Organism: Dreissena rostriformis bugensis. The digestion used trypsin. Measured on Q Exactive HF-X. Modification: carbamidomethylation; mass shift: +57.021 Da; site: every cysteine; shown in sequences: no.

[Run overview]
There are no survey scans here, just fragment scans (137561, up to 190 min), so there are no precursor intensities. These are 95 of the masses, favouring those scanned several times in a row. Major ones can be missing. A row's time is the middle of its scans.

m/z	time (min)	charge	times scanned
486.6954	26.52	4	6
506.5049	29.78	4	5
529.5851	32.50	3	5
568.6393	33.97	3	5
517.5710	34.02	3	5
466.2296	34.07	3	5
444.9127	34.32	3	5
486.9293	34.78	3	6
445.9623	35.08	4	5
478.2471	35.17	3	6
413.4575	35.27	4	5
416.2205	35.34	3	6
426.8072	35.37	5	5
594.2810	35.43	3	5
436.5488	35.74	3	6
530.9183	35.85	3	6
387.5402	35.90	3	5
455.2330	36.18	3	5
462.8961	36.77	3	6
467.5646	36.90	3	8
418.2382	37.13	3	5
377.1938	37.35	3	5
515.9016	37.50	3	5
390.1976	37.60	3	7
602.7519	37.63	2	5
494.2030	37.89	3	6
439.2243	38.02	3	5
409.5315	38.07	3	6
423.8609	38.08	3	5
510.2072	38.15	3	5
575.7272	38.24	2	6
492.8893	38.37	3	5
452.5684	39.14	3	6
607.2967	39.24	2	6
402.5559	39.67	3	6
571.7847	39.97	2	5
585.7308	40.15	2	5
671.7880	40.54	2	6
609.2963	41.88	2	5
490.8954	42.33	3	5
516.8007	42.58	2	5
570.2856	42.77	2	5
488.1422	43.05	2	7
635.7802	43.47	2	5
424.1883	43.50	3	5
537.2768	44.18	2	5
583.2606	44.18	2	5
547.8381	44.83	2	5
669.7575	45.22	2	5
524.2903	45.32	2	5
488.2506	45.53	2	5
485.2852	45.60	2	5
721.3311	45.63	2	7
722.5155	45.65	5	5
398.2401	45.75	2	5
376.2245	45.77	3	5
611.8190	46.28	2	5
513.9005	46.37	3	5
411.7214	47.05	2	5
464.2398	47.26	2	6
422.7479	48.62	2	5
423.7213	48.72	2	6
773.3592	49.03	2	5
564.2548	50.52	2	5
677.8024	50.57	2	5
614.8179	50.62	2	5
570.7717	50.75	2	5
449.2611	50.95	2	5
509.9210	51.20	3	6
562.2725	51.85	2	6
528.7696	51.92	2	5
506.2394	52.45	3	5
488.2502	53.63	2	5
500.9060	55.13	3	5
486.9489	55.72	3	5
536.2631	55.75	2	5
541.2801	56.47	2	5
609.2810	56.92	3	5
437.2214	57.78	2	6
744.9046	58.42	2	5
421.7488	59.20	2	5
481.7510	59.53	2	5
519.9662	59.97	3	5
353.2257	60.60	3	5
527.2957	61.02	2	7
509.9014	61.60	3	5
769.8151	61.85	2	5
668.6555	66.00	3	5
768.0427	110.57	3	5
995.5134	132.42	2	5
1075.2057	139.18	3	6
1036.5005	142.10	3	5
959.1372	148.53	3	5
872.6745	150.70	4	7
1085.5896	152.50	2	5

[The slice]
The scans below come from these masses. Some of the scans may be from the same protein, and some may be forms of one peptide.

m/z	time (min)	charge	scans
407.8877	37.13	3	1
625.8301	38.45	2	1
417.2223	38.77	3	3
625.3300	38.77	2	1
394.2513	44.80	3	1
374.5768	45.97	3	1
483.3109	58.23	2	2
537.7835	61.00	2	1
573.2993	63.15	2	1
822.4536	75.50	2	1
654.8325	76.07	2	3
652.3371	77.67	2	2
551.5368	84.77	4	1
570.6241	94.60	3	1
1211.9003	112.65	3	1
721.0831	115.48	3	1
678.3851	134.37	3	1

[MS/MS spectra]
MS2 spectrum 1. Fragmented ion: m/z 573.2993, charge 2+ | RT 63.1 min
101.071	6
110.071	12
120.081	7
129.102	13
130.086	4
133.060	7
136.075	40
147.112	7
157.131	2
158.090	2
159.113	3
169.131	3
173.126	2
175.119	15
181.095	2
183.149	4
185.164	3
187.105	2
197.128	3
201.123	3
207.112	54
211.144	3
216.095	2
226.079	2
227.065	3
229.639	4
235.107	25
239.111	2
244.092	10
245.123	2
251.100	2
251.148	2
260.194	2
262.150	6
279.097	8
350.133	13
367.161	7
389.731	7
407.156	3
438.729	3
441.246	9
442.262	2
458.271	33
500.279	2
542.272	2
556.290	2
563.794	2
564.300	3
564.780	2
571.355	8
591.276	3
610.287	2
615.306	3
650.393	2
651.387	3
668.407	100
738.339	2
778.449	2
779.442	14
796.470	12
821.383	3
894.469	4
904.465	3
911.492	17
Possible sequences: {"AYDQPLPVSR": "99%"}
What each peak is:
Imm-Q: 101.071
Imm-Y: 136.075
y1-NH3: 158.090
internal VS-CO: 159.113
internal PV-CO: 169.131
y1: 175.119
internal PL-CO: 183.149
internal VS: 187.105
internal PV: 197.128
a2: 207.112
internal PL: 211.144
internal DQ-CO: 216.095
b2: 235.107
internal DQ: 244.092
y2-NH3: 245.123
internal YD-CO: 251.100
y2: 262.150
internal YD: 279.097
b3: 350.133
y7-H2O++: 389.731
internal YDQ: 407.156
y4-NH3: 441.246
y4: 458.271
prec-H2O++: 564.300
y5: 571.355
y6-H2O: 650.393
y6-NH3: 651.387
y6: 668.407
y7-H2O: 778.449
y7-NH3: 779.442
y7: 796.470
y8-NH3: 894.469
y8: 911.492

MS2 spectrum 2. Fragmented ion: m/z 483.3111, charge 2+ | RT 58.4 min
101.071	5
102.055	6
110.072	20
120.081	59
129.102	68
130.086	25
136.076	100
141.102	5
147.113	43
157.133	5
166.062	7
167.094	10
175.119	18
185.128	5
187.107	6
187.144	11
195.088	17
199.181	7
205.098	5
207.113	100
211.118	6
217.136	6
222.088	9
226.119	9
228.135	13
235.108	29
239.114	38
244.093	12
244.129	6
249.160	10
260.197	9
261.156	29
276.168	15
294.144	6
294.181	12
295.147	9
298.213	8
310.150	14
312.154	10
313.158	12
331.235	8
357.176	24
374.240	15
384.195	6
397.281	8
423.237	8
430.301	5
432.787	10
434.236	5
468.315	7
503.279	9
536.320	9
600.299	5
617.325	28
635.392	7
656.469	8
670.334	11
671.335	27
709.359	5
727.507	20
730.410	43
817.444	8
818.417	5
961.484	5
Possible sequences: {"THAILVALK": "99%"}
What each peak is:
Imm-H: 110.072
y1-H2O: 129.102
y1-NH3: 130.086
y1: 147.113
a2: 211.118
b2: 239.114
y2: 260.197
internal AIL: 298.213
b3: 310.150
y3: 331.235
internal AILV: 397.281
b4: 423.237
y4: 430.301
y8++: 432.787
b5: 536.320
b6: 635.392
y6: 656.469
y7: 727.507

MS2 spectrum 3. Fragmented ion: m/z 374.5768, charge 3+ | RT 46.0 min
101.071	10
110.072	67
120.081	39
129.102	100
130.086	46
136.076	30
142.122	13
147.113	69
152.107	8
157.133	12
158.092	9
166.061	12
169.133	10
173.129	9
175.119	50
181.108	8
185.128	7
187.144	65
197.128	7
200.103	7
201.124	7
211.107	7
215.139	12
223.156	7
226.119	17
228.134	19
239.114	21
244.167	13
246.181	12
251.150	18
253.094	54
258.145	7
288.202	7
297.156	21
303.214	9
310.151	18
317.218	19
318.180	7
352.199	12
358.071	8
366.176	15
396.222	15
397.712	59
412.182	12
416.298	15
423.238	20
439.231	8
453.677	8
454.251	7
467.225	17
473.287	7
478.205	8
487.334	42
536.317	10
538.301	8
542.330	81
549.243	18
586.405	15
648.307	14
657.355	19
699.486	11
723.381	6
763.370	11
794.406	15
Relative to scan 2, this peptide measures about 156.10 Da heavier. The peaks in common include scan 2's b2, b3, b4 and b5. Moved by the same mass: scan 2's y1 to 303.214 (y2 here), y2 to 416.298 (y3 here), y3 to 487.334 (y4 here), y4 to 586.405 (y5 here).
Possible sequences: {"THAILVALKR": "99%"}
What each peak is:
Imm-H: 110.072
y1-NH3: 158.092
y1: 175.119
b2: 239.114
y4++: 244.167
y2: 303.214
b3: 310.151
y3: 416.298
b4: 423.238
y4: 487.334
b5: 536.317
y5: 586.405
y6: 699.486

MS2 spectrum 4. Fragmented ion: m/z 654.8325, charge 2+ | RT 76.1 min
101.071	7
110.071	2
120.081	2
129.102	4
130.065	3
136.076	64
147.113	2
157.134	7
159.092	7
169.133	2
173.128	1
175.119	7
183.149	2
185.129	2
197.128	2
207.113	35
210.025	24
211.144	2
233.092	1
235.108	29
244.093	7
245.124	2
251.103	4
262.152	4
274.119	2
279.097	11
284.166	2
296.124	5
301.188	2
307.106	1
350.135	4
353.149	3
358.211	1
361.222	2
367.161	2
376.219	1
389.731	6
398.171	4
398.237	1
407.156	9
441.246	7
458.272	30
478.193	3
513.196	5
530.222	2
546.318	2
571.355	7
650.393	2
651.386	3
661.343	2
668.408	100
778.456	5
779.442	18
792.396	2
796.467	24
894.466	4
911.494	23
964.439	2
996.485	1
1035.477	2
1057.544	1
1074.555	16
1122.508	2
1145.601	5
Compared with scan 1, the neutral mass is about 163.07 Da heavier. Recurring here: scan 1's y1, y2, y4, y5, y6, y7 and y8. Shifted by that mass: that scan's b2 to 398.171 (b3 here), b3 to 513.196 (b4 here).
Possible sequences: {"YAYDQPLPVSR": "99%"}
What each peak is:
Imm-Q: 101.071
Imm-Y: 136.076
internal PV-CO: 169.133
y1: 175.119
internal PL-CO: 183.149
internal PV: 197.128
a2: 207.113
internal PL: 211.144
b2: 235.108
internal DQ: 244.093
y2-NH3: 245.124
internal YD-CO: 251.103
y2: 262.152
internal YD: 279.097
internal AYD: 350.135
y3: 361.222
y7-H2O++: 389.731
b3: 398.171
internal YDQ: 407.156
y4-NH3: 441.246
y4: 458.272
internal AYDQ: 478.193
b4: 513.196
y5: 571.355
y6-H2O: 650.393
y6-NH3: 651.386
y6: 668.408
y7-H2O: 778.456
y7-NH3: 779.442
y7: 796.467
y8-NH3: 894.466
y8: 911.494
y9: 1074.555
y10: 1145.601

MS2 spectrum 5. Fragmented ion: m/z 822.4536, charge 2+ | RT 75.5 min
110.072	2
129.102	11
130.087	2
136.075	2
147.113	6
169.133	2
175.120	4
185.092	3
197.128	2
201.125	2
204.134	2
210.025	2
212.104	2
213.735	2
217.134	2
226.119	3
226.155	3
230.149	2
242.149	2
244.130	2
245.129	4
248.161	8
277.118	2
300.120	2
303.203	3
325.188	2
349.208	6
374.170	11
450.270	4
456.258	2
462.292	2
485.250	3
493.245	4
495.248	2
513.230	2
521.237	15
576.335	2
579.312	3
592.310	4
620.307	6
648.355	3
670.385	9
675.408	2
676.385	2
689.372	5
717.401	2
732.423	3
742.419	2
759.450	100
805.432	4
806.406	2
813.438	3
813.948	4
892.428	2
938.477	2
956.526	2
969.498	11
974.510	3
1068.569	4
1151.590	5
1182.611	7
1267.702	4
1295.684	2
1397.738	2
Possible sequences: {"ALRDTLPSDVNLTTK": "99%"}
What each peak is:
y1-H2O: 129.102
y1-NH3: 130.087
y1: 147.113
y2-H2O: 230.149
y2: 248.161
internal PSD: 300.120
y3: 349.208
b4: 456.258
y4: 462.292
b9++: 485.250
internal PSDVN: 513.230
y5: 576.335
b12++: 648.355
b6: 670.385
y6: 675.408
prec-H2O++: 813.438
prec-NH3++: 813.948
b9: 969.498
y9: 974.510
b10: 1068.569
b11: 1182.611
a12: 1267.702
b12: 1295.684

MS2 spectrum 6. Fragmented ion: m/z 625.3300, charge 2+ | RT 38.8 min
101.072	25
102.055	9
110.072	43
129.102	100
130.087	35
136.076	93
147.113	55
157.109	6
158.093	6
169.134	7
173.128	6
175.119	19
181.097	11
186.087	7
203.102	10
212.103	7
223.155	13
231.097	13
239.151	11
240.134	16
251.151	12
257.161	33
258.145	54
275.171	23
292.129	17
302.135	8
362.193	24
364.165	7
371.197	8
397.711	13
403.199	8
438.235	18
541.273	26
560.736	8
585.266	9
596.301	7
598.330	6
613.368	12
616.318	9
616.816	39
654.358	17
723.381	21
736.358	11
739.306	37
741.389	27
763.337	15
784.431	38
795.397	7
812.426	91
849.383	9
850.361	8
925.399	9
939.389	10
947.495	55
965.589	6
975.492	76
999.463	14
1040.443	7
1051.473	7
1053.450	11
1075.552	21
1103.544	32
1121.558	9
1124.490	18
Possible sequences: {"RAPSELSAYQK": "99%"}
What each peak is:
Imm-Q: 101.072
Imm-E: 102.055
y1-H2O: 129.102
y1-NH3: 130.087
Imm-Y: 136.076
y1: 147.113
y2-H2O: 257.161
y2-NH3: 258.145
y2: 275.171
internal YQ: 292.129
b7-H2O++: 362.193
b7++: 371.197
b8-H2O++: 397.711
y3: 438.235
b5: 541.273
y5: 596.301
prec-NH3++: 616.816
b6: 654.358
b7-H2O: 723.381
b7: 741.389
a8: 784.431
b8-NH3: 795.397
b8: 812.426
a9: 947.495
b9: 975.492
a10: 1075.552
b10: 1103.544

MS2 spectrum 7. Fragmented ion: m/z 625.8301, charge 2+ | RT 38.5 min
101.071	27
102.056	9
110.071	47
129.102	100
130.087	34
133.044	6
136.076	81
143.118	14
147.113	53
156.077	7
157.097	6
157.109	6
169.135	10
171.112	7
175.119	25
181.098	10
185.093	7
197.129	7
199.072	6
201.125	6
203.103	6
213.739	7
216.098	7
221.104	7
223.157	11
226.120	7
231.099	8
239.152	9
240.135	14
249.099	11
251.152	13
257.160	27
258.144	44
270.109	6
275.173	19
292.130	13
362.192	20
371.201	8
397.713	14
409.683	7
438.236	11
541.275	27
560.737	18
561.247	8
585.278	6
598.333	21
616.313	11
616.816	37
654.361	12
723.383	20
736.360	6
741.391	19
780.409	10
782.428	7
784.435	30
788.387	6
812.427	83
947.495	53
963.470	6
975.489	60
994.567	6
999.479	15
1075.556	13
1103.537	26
Possible sequences: {"RAPSELSAYQK isolated at M+1": "99%"}
What each peak is:
Imm-Q: 101.071
Imm-E: 102.056
y1-H2O: 129.102
y1-NH3: 130.087
Imm-Y: 136.076
y1: 147.113
internal PS-CO: 157.097
internal PS: 185.093
internal LS: 201.125
y2-H2O: 257.160
y2-NH3: 258.144
y2: 275.173
internal YQ: 292.130
b7-H2O++: 362.192
b7++: 371.201
b8-H2O++: 397.713
y3: 438.236
b5: 541.275
prec-NH3++: 616.816
b6: 654.361
b7-H2O: 723.383
b7: 741.391
a8: 784.435
b8: 812.427
a9: 947.495
b9: 975.489
y10-H2O: 1075.556
b10: 1103.537

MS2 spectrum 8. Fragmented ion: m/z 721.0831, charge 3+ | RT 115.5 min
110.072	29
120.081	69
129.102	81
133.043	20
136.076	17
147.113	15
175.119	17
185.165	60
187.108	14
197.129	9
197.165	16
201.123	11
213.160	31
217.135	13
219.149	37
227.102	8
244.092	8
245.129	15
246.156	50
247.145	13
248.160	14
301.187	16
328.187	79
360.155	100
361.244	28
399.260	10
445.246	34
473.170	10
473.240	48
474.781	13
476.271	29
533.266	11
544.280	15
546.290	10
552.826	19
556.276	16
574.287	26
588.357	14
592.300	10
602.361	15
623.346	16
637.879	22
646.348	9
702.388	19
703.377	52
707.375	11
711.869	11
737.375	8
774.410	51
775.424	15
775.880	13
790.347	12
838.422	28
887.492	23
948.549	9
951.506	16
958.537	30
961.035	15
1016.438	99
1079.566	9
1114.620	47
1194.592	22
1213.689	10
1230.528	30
Possible sequences: {"KILLIDDHVGVAIAGLTADAR": "99%"}
What each peak is:
Imm-H: 110.072
y1: 175.119
y2: 246.156
b8++: 474.781
y5: 533.266
b10++: 552.826
b11++: 602.361
b12++: 637.879
y6: 646.348
y7: 703.377
y8: 774.410
y9: 887.492
b8: 948.549
y10: 958.537
y12: 1114.620
y13: 1213.689

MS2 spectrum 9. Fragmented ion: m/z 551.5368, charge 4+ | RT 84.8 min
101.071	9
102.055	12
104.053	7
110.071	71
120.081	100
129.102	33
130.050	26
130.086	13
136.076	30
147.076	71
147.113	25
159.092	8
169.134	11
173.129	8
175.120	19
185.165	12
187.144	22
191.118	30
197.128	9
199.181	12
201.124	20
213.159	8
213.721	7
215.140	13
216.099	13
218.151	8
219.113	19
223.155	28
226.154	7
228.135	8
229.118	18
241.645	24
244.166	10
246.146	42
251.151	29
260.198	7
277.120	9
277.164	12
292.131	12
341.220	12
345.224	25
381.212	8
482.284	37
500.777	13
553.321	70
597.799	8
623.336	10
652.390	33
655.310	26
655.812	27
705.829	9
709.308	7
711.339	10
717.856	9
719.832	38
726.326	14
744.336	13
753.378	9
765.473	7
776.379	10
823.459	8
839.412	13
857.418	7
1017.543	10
Possible sequences: not identified

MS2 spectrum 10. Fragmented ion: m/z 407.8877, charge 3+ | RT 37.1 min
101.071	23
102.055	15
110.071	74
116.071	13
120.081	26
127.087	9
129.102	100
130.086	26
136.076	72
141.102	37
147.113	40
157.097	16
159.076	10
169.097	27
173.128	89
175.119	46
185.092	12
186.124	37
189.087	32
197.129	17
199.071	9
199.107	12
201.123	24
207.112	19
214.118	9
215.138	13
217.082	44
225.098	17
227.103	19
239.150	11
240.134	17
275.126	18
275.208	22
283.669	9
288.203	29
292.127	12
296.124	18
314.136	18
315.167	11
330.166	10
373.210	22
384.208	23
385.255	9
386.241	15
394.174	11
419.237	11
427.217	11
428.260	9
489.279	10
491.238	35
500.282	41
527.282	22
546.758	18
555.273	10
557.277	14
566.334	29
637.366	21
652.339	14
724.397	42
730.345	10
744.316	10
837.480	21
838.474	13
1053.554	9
Possible sequences: {"APSELSAYQKK": "99%"}
What each peak is:
Imm-Q: 101.071
Imm-E: 102.055
y1-H2O: 129.102
y1-NH3: 130.086
Imm-Y: 136.076
a2: 141.102
y1: 147.113
b2: 169.097
y2: 275.208
y4++: 283.669
internal PSE-H2O: 296.124
internal PSE: 314.136
internal SEL: 330.166
y10+++: 384.208
y3-H2O: 385.255
y3-NH3: 386.241
internal PSEL: 427.217
y9++: 527.282
y4: 566.334
y5: 637.366
y6: 724.397
y7: 837.480
y9: 1053.554

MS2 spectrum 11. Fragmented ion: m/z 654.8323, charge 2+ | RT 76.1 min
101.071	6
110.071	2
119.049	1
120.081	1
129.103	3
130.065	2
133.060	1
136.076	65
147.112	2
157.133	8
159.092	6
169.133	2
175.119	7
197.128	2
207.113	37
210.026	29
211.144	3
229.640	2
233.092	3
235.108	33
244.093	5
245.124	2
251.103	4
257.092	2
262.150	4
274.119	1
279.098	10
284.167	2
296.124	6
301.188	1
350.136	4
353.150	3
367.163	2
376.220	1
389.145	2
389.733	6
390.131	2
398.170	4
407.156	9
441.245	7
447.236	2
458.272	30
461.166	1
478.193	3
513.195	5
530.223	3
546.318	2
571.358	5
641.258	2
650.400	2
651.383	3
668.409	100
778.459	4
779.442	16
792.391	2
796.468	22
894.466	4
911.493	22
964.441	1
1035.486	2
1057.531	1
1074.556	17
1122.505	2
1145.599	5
The same precursor as scan 4 and at about the same time. Recurring here: that scan's y2, y4, y5, y6, y7, y8, y9 and y10.
Possible sequences: {"YAYDQPLPVSR": "99%"}
What each peak is:
Imm-Q: 101.071
Imm-Y: 136.076
internal PV-CO: 169.133
y1: 175.119
internal PV: 197.128
a2: 207.113
internal PL: 211.144
b2: 235.108
internal DQ: 244.093
y2-NH3: 245.124
internal YD-CO: 251.103
y2: 262.150
internal YD: 279.098
internal AYD: 350.136
y7-H2O++: 389.733
b3: 398.170
internal YDQ: 407.156
y4-NH3: 441.245
y4: 458.272
internal AYDQ: 478.193
b4: 513.195
y5: 571.358
b5: 641.258
y6-H2O: 650.400
y6-NH3: 651.383
y6: 668.409
y7-H2O: 778.459
y7-NH3: 779.442
y7: 796.468
y8-NH3: 894.466
y8: 911.493
y9-NH3: 1057.531
y9: 1074.556
y10: 1145.599

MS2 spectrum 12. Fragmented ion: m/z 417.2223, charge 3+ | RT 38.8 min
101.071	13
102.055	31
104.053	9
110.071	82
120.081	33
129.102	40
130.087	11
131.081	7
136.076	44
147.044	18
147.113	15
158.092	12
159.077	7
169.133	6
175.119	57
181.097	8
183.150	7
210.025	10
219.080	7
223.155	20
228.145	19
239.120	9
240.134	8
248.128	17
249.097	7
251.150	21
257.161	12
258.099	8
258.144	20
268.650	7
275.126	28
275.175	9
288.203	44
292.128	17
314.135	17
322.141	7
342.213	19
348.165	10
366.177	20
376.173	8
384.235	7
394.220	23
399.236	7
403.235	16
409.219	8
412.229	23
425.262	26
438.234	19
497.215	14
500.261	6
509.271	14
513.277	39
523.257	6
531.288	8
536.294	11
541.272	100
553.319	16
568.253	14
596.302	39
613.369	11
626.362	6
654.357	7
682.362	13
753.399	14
The same neutral mass as scan 6, at another charge and at about the same time. Shared peaks include scan 6's b5, b6, y1, y3 and y5.
Possible sequences: {"RAPSELSAYQK": "99%"}
What each peak is:
Imm-Q: 101.071
Imm-E: 102.055
y1-H2O: 129.102
y1-NH3: 130.087
Imm-Y: 136.076
y1: 147.113
b2: 228.145
y2-H2O: 257.161
y2-NH3: 258.144
internal PSE: 314.135
internal SAY: 322.141
a4: 384.235
b4-H2O: 394.220
b4: 412.229
y3: 438.234
y4: 509.271
a5: 513.277
b5-H2O: 523.257
b5: 541.272
y5: 596.302
a6: 626.362
b6: 654.357
Probably co-isolated: HLDMAEQHLR (3+, m/z 417.21): y1 175.119, b2 251.150, y2 288.203, b3 366.177, y3 425.262, b4 497.215, y4 553.319, b5 568.253, y5 682.362, y6 753.399

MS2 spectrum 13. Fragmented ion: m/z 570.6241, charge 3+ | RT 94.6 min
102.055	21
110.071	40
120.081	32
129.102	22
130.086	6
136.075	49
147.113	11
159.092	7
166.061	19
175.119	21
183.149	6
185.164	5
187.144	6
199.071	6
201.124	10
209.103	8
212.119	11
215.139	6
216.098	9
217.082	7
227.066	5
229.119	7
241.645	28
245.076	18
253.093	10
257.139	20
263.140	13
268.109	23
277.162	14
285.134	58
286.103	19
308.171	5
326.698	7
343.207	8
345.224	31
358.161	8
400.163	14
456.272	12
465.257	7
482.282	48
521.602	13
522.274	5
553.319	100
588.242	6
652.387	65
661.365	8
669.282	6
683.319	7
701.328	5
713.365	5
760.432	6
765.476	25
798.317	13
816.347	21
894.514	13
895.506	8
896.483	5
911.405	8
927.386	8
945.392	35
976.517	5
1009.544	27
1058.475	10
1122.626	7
Possible sequences: not identified

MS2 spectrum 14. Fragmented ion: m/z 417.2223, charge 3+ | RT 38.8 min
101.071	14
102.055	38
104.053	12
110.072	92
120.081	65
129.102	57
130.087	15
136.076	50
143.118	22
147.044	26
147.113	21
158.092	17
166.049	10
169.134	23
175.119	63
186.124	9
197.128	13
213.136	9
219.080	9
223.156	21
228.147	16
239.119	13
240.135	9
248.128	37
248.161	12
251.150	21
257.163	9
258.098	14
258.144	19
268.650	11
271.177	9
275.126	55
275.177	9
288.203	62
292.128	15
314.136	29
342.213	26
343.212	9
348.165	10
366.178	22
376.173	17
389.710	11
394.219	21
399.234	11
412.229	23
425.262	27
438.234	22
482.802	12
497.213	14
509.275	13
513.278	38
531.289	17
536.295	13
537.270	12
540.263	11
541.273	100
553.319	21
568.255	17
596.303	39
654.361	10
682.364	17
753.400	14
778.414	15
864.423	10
The same precursor as scan 12 and at about the same time. The peaks in common include that scan's b2, b4, b5, b6, y1, y3, y4 and y5.
Possible sequences: {"RAPSELSAYQK": "99%"}
What each peak is:
Imm-Q: 101.071
Imm-E: 102.055
y1-H2O: 129.102
y1-NH3: 130.087
Imm-Y: 136.076
y1: 147.113
b2: 228.147
y2-H2O: 257.163
y2-NH3: 258.144
internal PSE: 314.136
b4-H2O: 394.219
b4: 412.229
y3: 438.234
y4: 509.275
a5: 513.278
b5: 541.273
y5: 596.303
b6: 654.361
Probably co-isolated: HLDMAEQHLR (3+, m/z 417.21): y1 175.119, b2 251.150, y2 288.203, b3 366.178, y3 425.262, y4 553.319, b5 568.255, y5 682.364, y6 753.400

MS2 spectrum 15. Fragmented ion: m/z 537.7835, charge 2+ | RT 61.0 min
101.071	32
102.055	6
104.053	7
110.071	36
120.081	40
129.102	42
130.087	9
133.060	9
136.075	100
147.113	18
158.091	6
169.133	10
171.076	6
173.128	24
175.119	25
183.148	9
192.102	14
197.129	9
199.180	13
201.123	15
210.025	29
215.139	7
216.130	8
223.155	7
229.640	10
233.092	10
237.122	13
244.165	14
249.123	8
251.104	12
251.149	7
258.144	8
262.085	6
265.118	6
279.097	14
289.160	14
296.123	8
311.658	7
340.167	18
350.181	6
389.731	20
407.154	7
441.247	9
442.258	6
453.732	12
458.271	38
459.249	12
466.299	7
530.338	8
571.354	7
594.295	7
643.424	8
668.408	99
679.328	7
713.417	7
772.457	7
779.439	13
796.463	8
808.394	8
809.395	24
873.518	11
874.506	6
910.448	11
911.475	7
Relative to scan 1, the neutral mass is about 71.03 Da lighter. Shared peaks include that scan's y1, y4, y5, y6 and y7. Moved by the same mass: scan 1's b3 to 279.097 (b2 here).
Possible sequences: {"YDQPLPVSR": "99%"}
What each peak is:
Imm-Q: 101.071
Imm-Y: 136.075
y1-NH3: 158.091
y1: 175.119
y4++: 229.640
a2: 251.104
b2: 279.097
y7-H2O++: 389.731
b3: 407.154
y4-NH3: 441.247
y4: 458.271
y5: 571.354
y6: 668.408
y7-NH3: 779.439
y7: 796.463

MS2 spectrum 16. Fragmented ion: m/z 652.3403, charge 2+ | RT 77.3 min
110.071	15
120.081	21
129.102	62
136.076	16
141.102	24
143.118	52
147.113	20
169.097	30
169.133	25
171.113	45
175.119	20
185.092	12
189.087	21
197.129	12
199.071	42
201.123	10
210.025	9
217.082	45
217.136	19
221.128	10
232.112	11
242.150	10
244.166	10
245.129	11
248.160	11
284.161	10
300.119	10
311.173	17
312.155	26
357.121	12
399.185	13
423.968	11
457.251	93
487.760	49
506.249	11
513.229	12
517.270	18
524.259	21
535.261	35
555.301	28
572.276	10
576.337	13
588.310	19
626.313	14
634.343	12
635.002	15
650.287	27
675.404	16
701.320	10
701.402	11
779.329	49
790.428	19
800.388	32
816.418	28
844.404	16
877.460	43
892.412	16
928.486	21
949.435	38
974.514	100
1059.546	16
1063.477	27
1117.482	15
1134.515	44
Relative to scan 5, this peptide measures about 340.23 Da lighter. The peaks in common include that scan's y1, y2, y5, y6 and y9.
Possible sequences: {"DTLPSDVNLTTK": "99%"}
What each peak is:
y1-H2O: 129.102
y1: 147.113
a2: 189.087
b2-H2O: 199.071
b2: 217.082
y2: 248.160
internal PSD: 300.119
b3-H2O: 312.155
internal PSDV: 399.185
y9++: 487.760
internal PSDVN: 513.229
y5: 576.337
internal PSDVNL: 626.313
y6: 675.404
y7: 790.428
y8: 877.460
y9: 974.514

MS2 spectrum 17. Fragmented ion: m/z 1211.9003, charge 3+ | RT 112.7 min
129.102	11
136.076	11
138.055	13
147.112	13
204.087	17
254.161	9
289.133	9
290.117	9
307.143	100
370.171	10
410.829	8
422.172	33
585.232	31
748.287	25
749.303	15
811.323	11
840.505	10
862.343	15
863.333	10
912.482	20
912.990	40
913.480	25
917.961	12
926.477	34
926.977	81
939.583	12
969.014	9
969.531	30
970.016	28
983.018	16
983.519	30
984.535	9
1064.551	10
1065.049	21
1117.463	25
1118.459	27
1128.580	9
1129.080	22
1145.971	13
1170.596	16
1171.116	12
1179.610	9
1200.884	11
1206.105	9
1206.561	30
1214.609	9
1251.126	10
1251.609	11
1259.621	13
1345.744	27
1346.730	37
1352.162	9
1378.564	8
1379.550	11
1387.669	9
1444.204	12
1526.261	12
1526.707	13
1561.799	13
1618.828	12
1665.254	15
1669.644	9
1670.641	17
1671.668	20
Possible sequences: {"RPFGVGLLVAGYDAQGP[+15.9949]HIYQTCPSANYYDCK": "20%", "RPFGVGLLVAGYDAQGPH[+15.9949]IYQTCPSANYYDCK": "15%"}
The fragments leave the site open.
What each peak is under the best match:
y1-H2O: 129.102
Imm-Y: 136.076
y1: 147.112
b2: 254.161
y2-H2O: 289.133
y2-NH3: 290.117
y2: 307.143
internal AQGP[+15.9949]: 370.171
y3: 422.172
y4: 585.232
y5: 748.287
b8: 840.505
y6: 862.343
b18-NH3++: 917.961
b18++: 926.477
b9: 939.583
b19++: 983.018
b19++ iso1: 983.519
b20++: 1064.551
b20++ iso1: 1065.049
y9: 1117.463
y9 iso1: 1118.459
b21++: 1128.580
b21++ iso1: 1129.080
b22-NH3++: 1170.596
y13: 1669.644
y13 iso1: 1670.641

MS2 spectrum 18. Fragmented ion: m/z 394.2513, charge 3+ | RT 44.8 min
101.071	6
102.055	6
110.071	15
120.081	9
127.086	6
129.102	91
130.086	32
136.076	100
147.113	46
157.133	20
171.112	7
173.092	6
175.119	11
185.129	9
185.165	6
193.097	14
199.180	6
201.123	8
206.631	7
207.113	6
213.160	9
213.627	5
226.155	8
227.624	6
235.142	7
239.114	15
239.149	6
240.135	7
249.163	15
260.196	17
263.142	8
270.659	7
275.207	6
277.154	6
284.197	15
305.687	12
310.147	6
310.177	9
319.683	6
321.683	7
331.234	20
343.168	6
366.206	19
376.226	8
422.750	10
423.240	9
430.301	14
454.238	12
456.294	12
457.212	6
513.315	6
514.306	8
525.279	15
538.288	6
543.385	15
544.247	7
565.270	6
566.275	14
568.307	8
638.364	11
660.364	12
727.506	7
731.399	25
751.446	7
Against scan 2, the neutral mass is about 215.12 Da heavier. The peaks in common include that scan's y1, y2, y3, y4 and y7. Shifted by that mass: that scan's b2 to 454.238 (b4 here), b3 to 525.279 (b5 here), b4 to 638.364 (b6 here), b5 to 751.446 (b7 here).
Possible sequences: {"SKTHAILVALK": "99%"}
What each peak is:
Imm-H: 110.071
y1-H2O: 129.102
y1-NH3: 130.086
y1: 147.113
b4++: 227.624
y2: 260.196
b5++: 263.142
internal LVA: 284.197
b6++: 319.683
y3: 331.234
b7++: 376.226
y4: 430.301
b4: 454.238
b5: 525.279
y5: 543.385
b6: 638.364
y7: 727.506
b7: 751.446

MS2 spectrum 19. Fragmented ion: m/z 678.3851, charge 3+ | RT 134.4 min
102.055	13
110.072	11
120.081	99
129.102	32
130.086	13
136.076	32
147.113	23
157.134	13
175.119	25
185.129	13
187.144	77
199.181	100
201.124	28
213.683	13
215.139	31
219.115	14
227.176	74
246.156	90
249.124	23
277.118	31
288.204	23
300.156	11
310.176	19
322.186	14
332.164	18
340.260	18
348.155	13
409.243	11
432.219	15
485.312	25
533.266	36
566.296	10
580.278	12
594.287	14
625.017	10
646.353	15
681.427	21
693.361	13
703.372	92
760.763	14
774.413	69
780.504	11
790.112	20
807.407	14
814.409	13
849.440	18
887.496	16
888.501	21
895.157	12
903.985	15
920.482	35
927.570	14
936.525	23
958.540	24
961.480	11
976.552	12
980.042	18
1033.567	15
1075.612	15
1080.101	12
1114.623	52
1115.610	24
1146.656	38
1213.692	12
Against scan 8, the neutral mass is about 128.09 Da lighter. Shared peaks include scan 8's y5, y6, y7, y8, y9, y10, y12 and y13.
Possible sequences: {"ILLIDDHVGVAIAGLTADAR": "99%"}
What each peak is:
Imm-H: 110.072
internal AI-CO: 157.134
y1: 175.119
internal AI: 185.129
internal LT-CO: 187.144
a2: 199.181
internal LT: 215.139
b2: 227.176
y2: 246.156
b3: 340.260
y4: 432.219
y5: 533.266
y6: 646.353
y7: 703.372
y8: 774.413
y9: 887.496
y18++: 903.985
y10: 958.540
b9: 976.552
b10: 1075.612
y12: 1114.623
b11: 1146.656
y13: 1213.692

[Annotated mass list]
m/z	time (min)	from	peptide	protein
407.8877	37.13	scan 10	APSELSAYQKK	Proteasome subunit alpha type (A0A9D4HZ59)
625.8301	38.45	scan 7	RAPSELSAYQK isolated at M+1	Proteasome subunit alpha type (A0A9D4HZ59)
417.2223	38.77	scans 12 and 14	RAPSELSAYQK	Proteasome subunit alpha type (A0A9D4HZ59)
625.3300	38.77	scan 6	RAPSELSAYQK	Proteasome subunit alpha type (A0A9D4HZ59)
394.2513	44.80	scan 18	SKTHAILVALK	Proteasome subunit alpha type (A0A9D4HZ59)
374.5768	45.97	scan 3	THAILVALKR	Proteasome subunit alpha type (A0A9D4HZ59)
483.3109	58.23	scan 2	THAILVALK	Proteasome subunit alpha type (A0A9D4HZ59)
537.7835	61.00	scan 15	YDQPLPVSR	Proteasome subunit alpha type (A0A9D4HZ59)
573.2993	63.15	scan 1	AYDQPLPVSR	Proteasome subunit alpha type (A0A9D4HZ59)
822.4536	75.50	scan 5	ALRDTLPSDVNLTTK	Proteasome subunit alpha type (A0A9D4HZ59)
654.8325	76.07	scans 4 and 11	YAYDQPLPVSR	Proteasome subunit alpha type (A0A9D4HZ59)
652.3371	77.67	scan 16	DTLPSDVNLTTK	Proteasome subunit alpha type (A0A9D4HZ59)
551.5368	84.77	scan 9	not assigned	-
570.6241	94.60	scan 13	not assigned	-
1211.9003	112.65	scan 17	RPFGVGLLVAGYDAQGP[+15.9949]HIYQTCPSANYYDCK (only a guess)	Proteasome subunit alpha type (A0A9D4HZ59), if the peptide is right
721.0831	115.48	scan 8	KILLIDDHVGVAIAGLTADAR	Proteasome subunit alpha type (A0A9D4HZ59)
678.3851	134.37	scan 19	ILLIDDHVGVAIAGLTADAR	Proteasome subunit alpha type (A0A9D4HZ59)

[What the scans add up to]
- Scans 1, 2, 3, 4, 5, 6, 7, 8, 10, 11, 12, 14, 15, 16, 18 and 19: 12 peptides of Proteasome subunit alpha type (DPMN_044911, A0A9D4HZ59, Dreissena polymorpha). These scans cover residues 40-82, 97-107 and 194-208 of its 281 residues. Scan 17 may belong here too.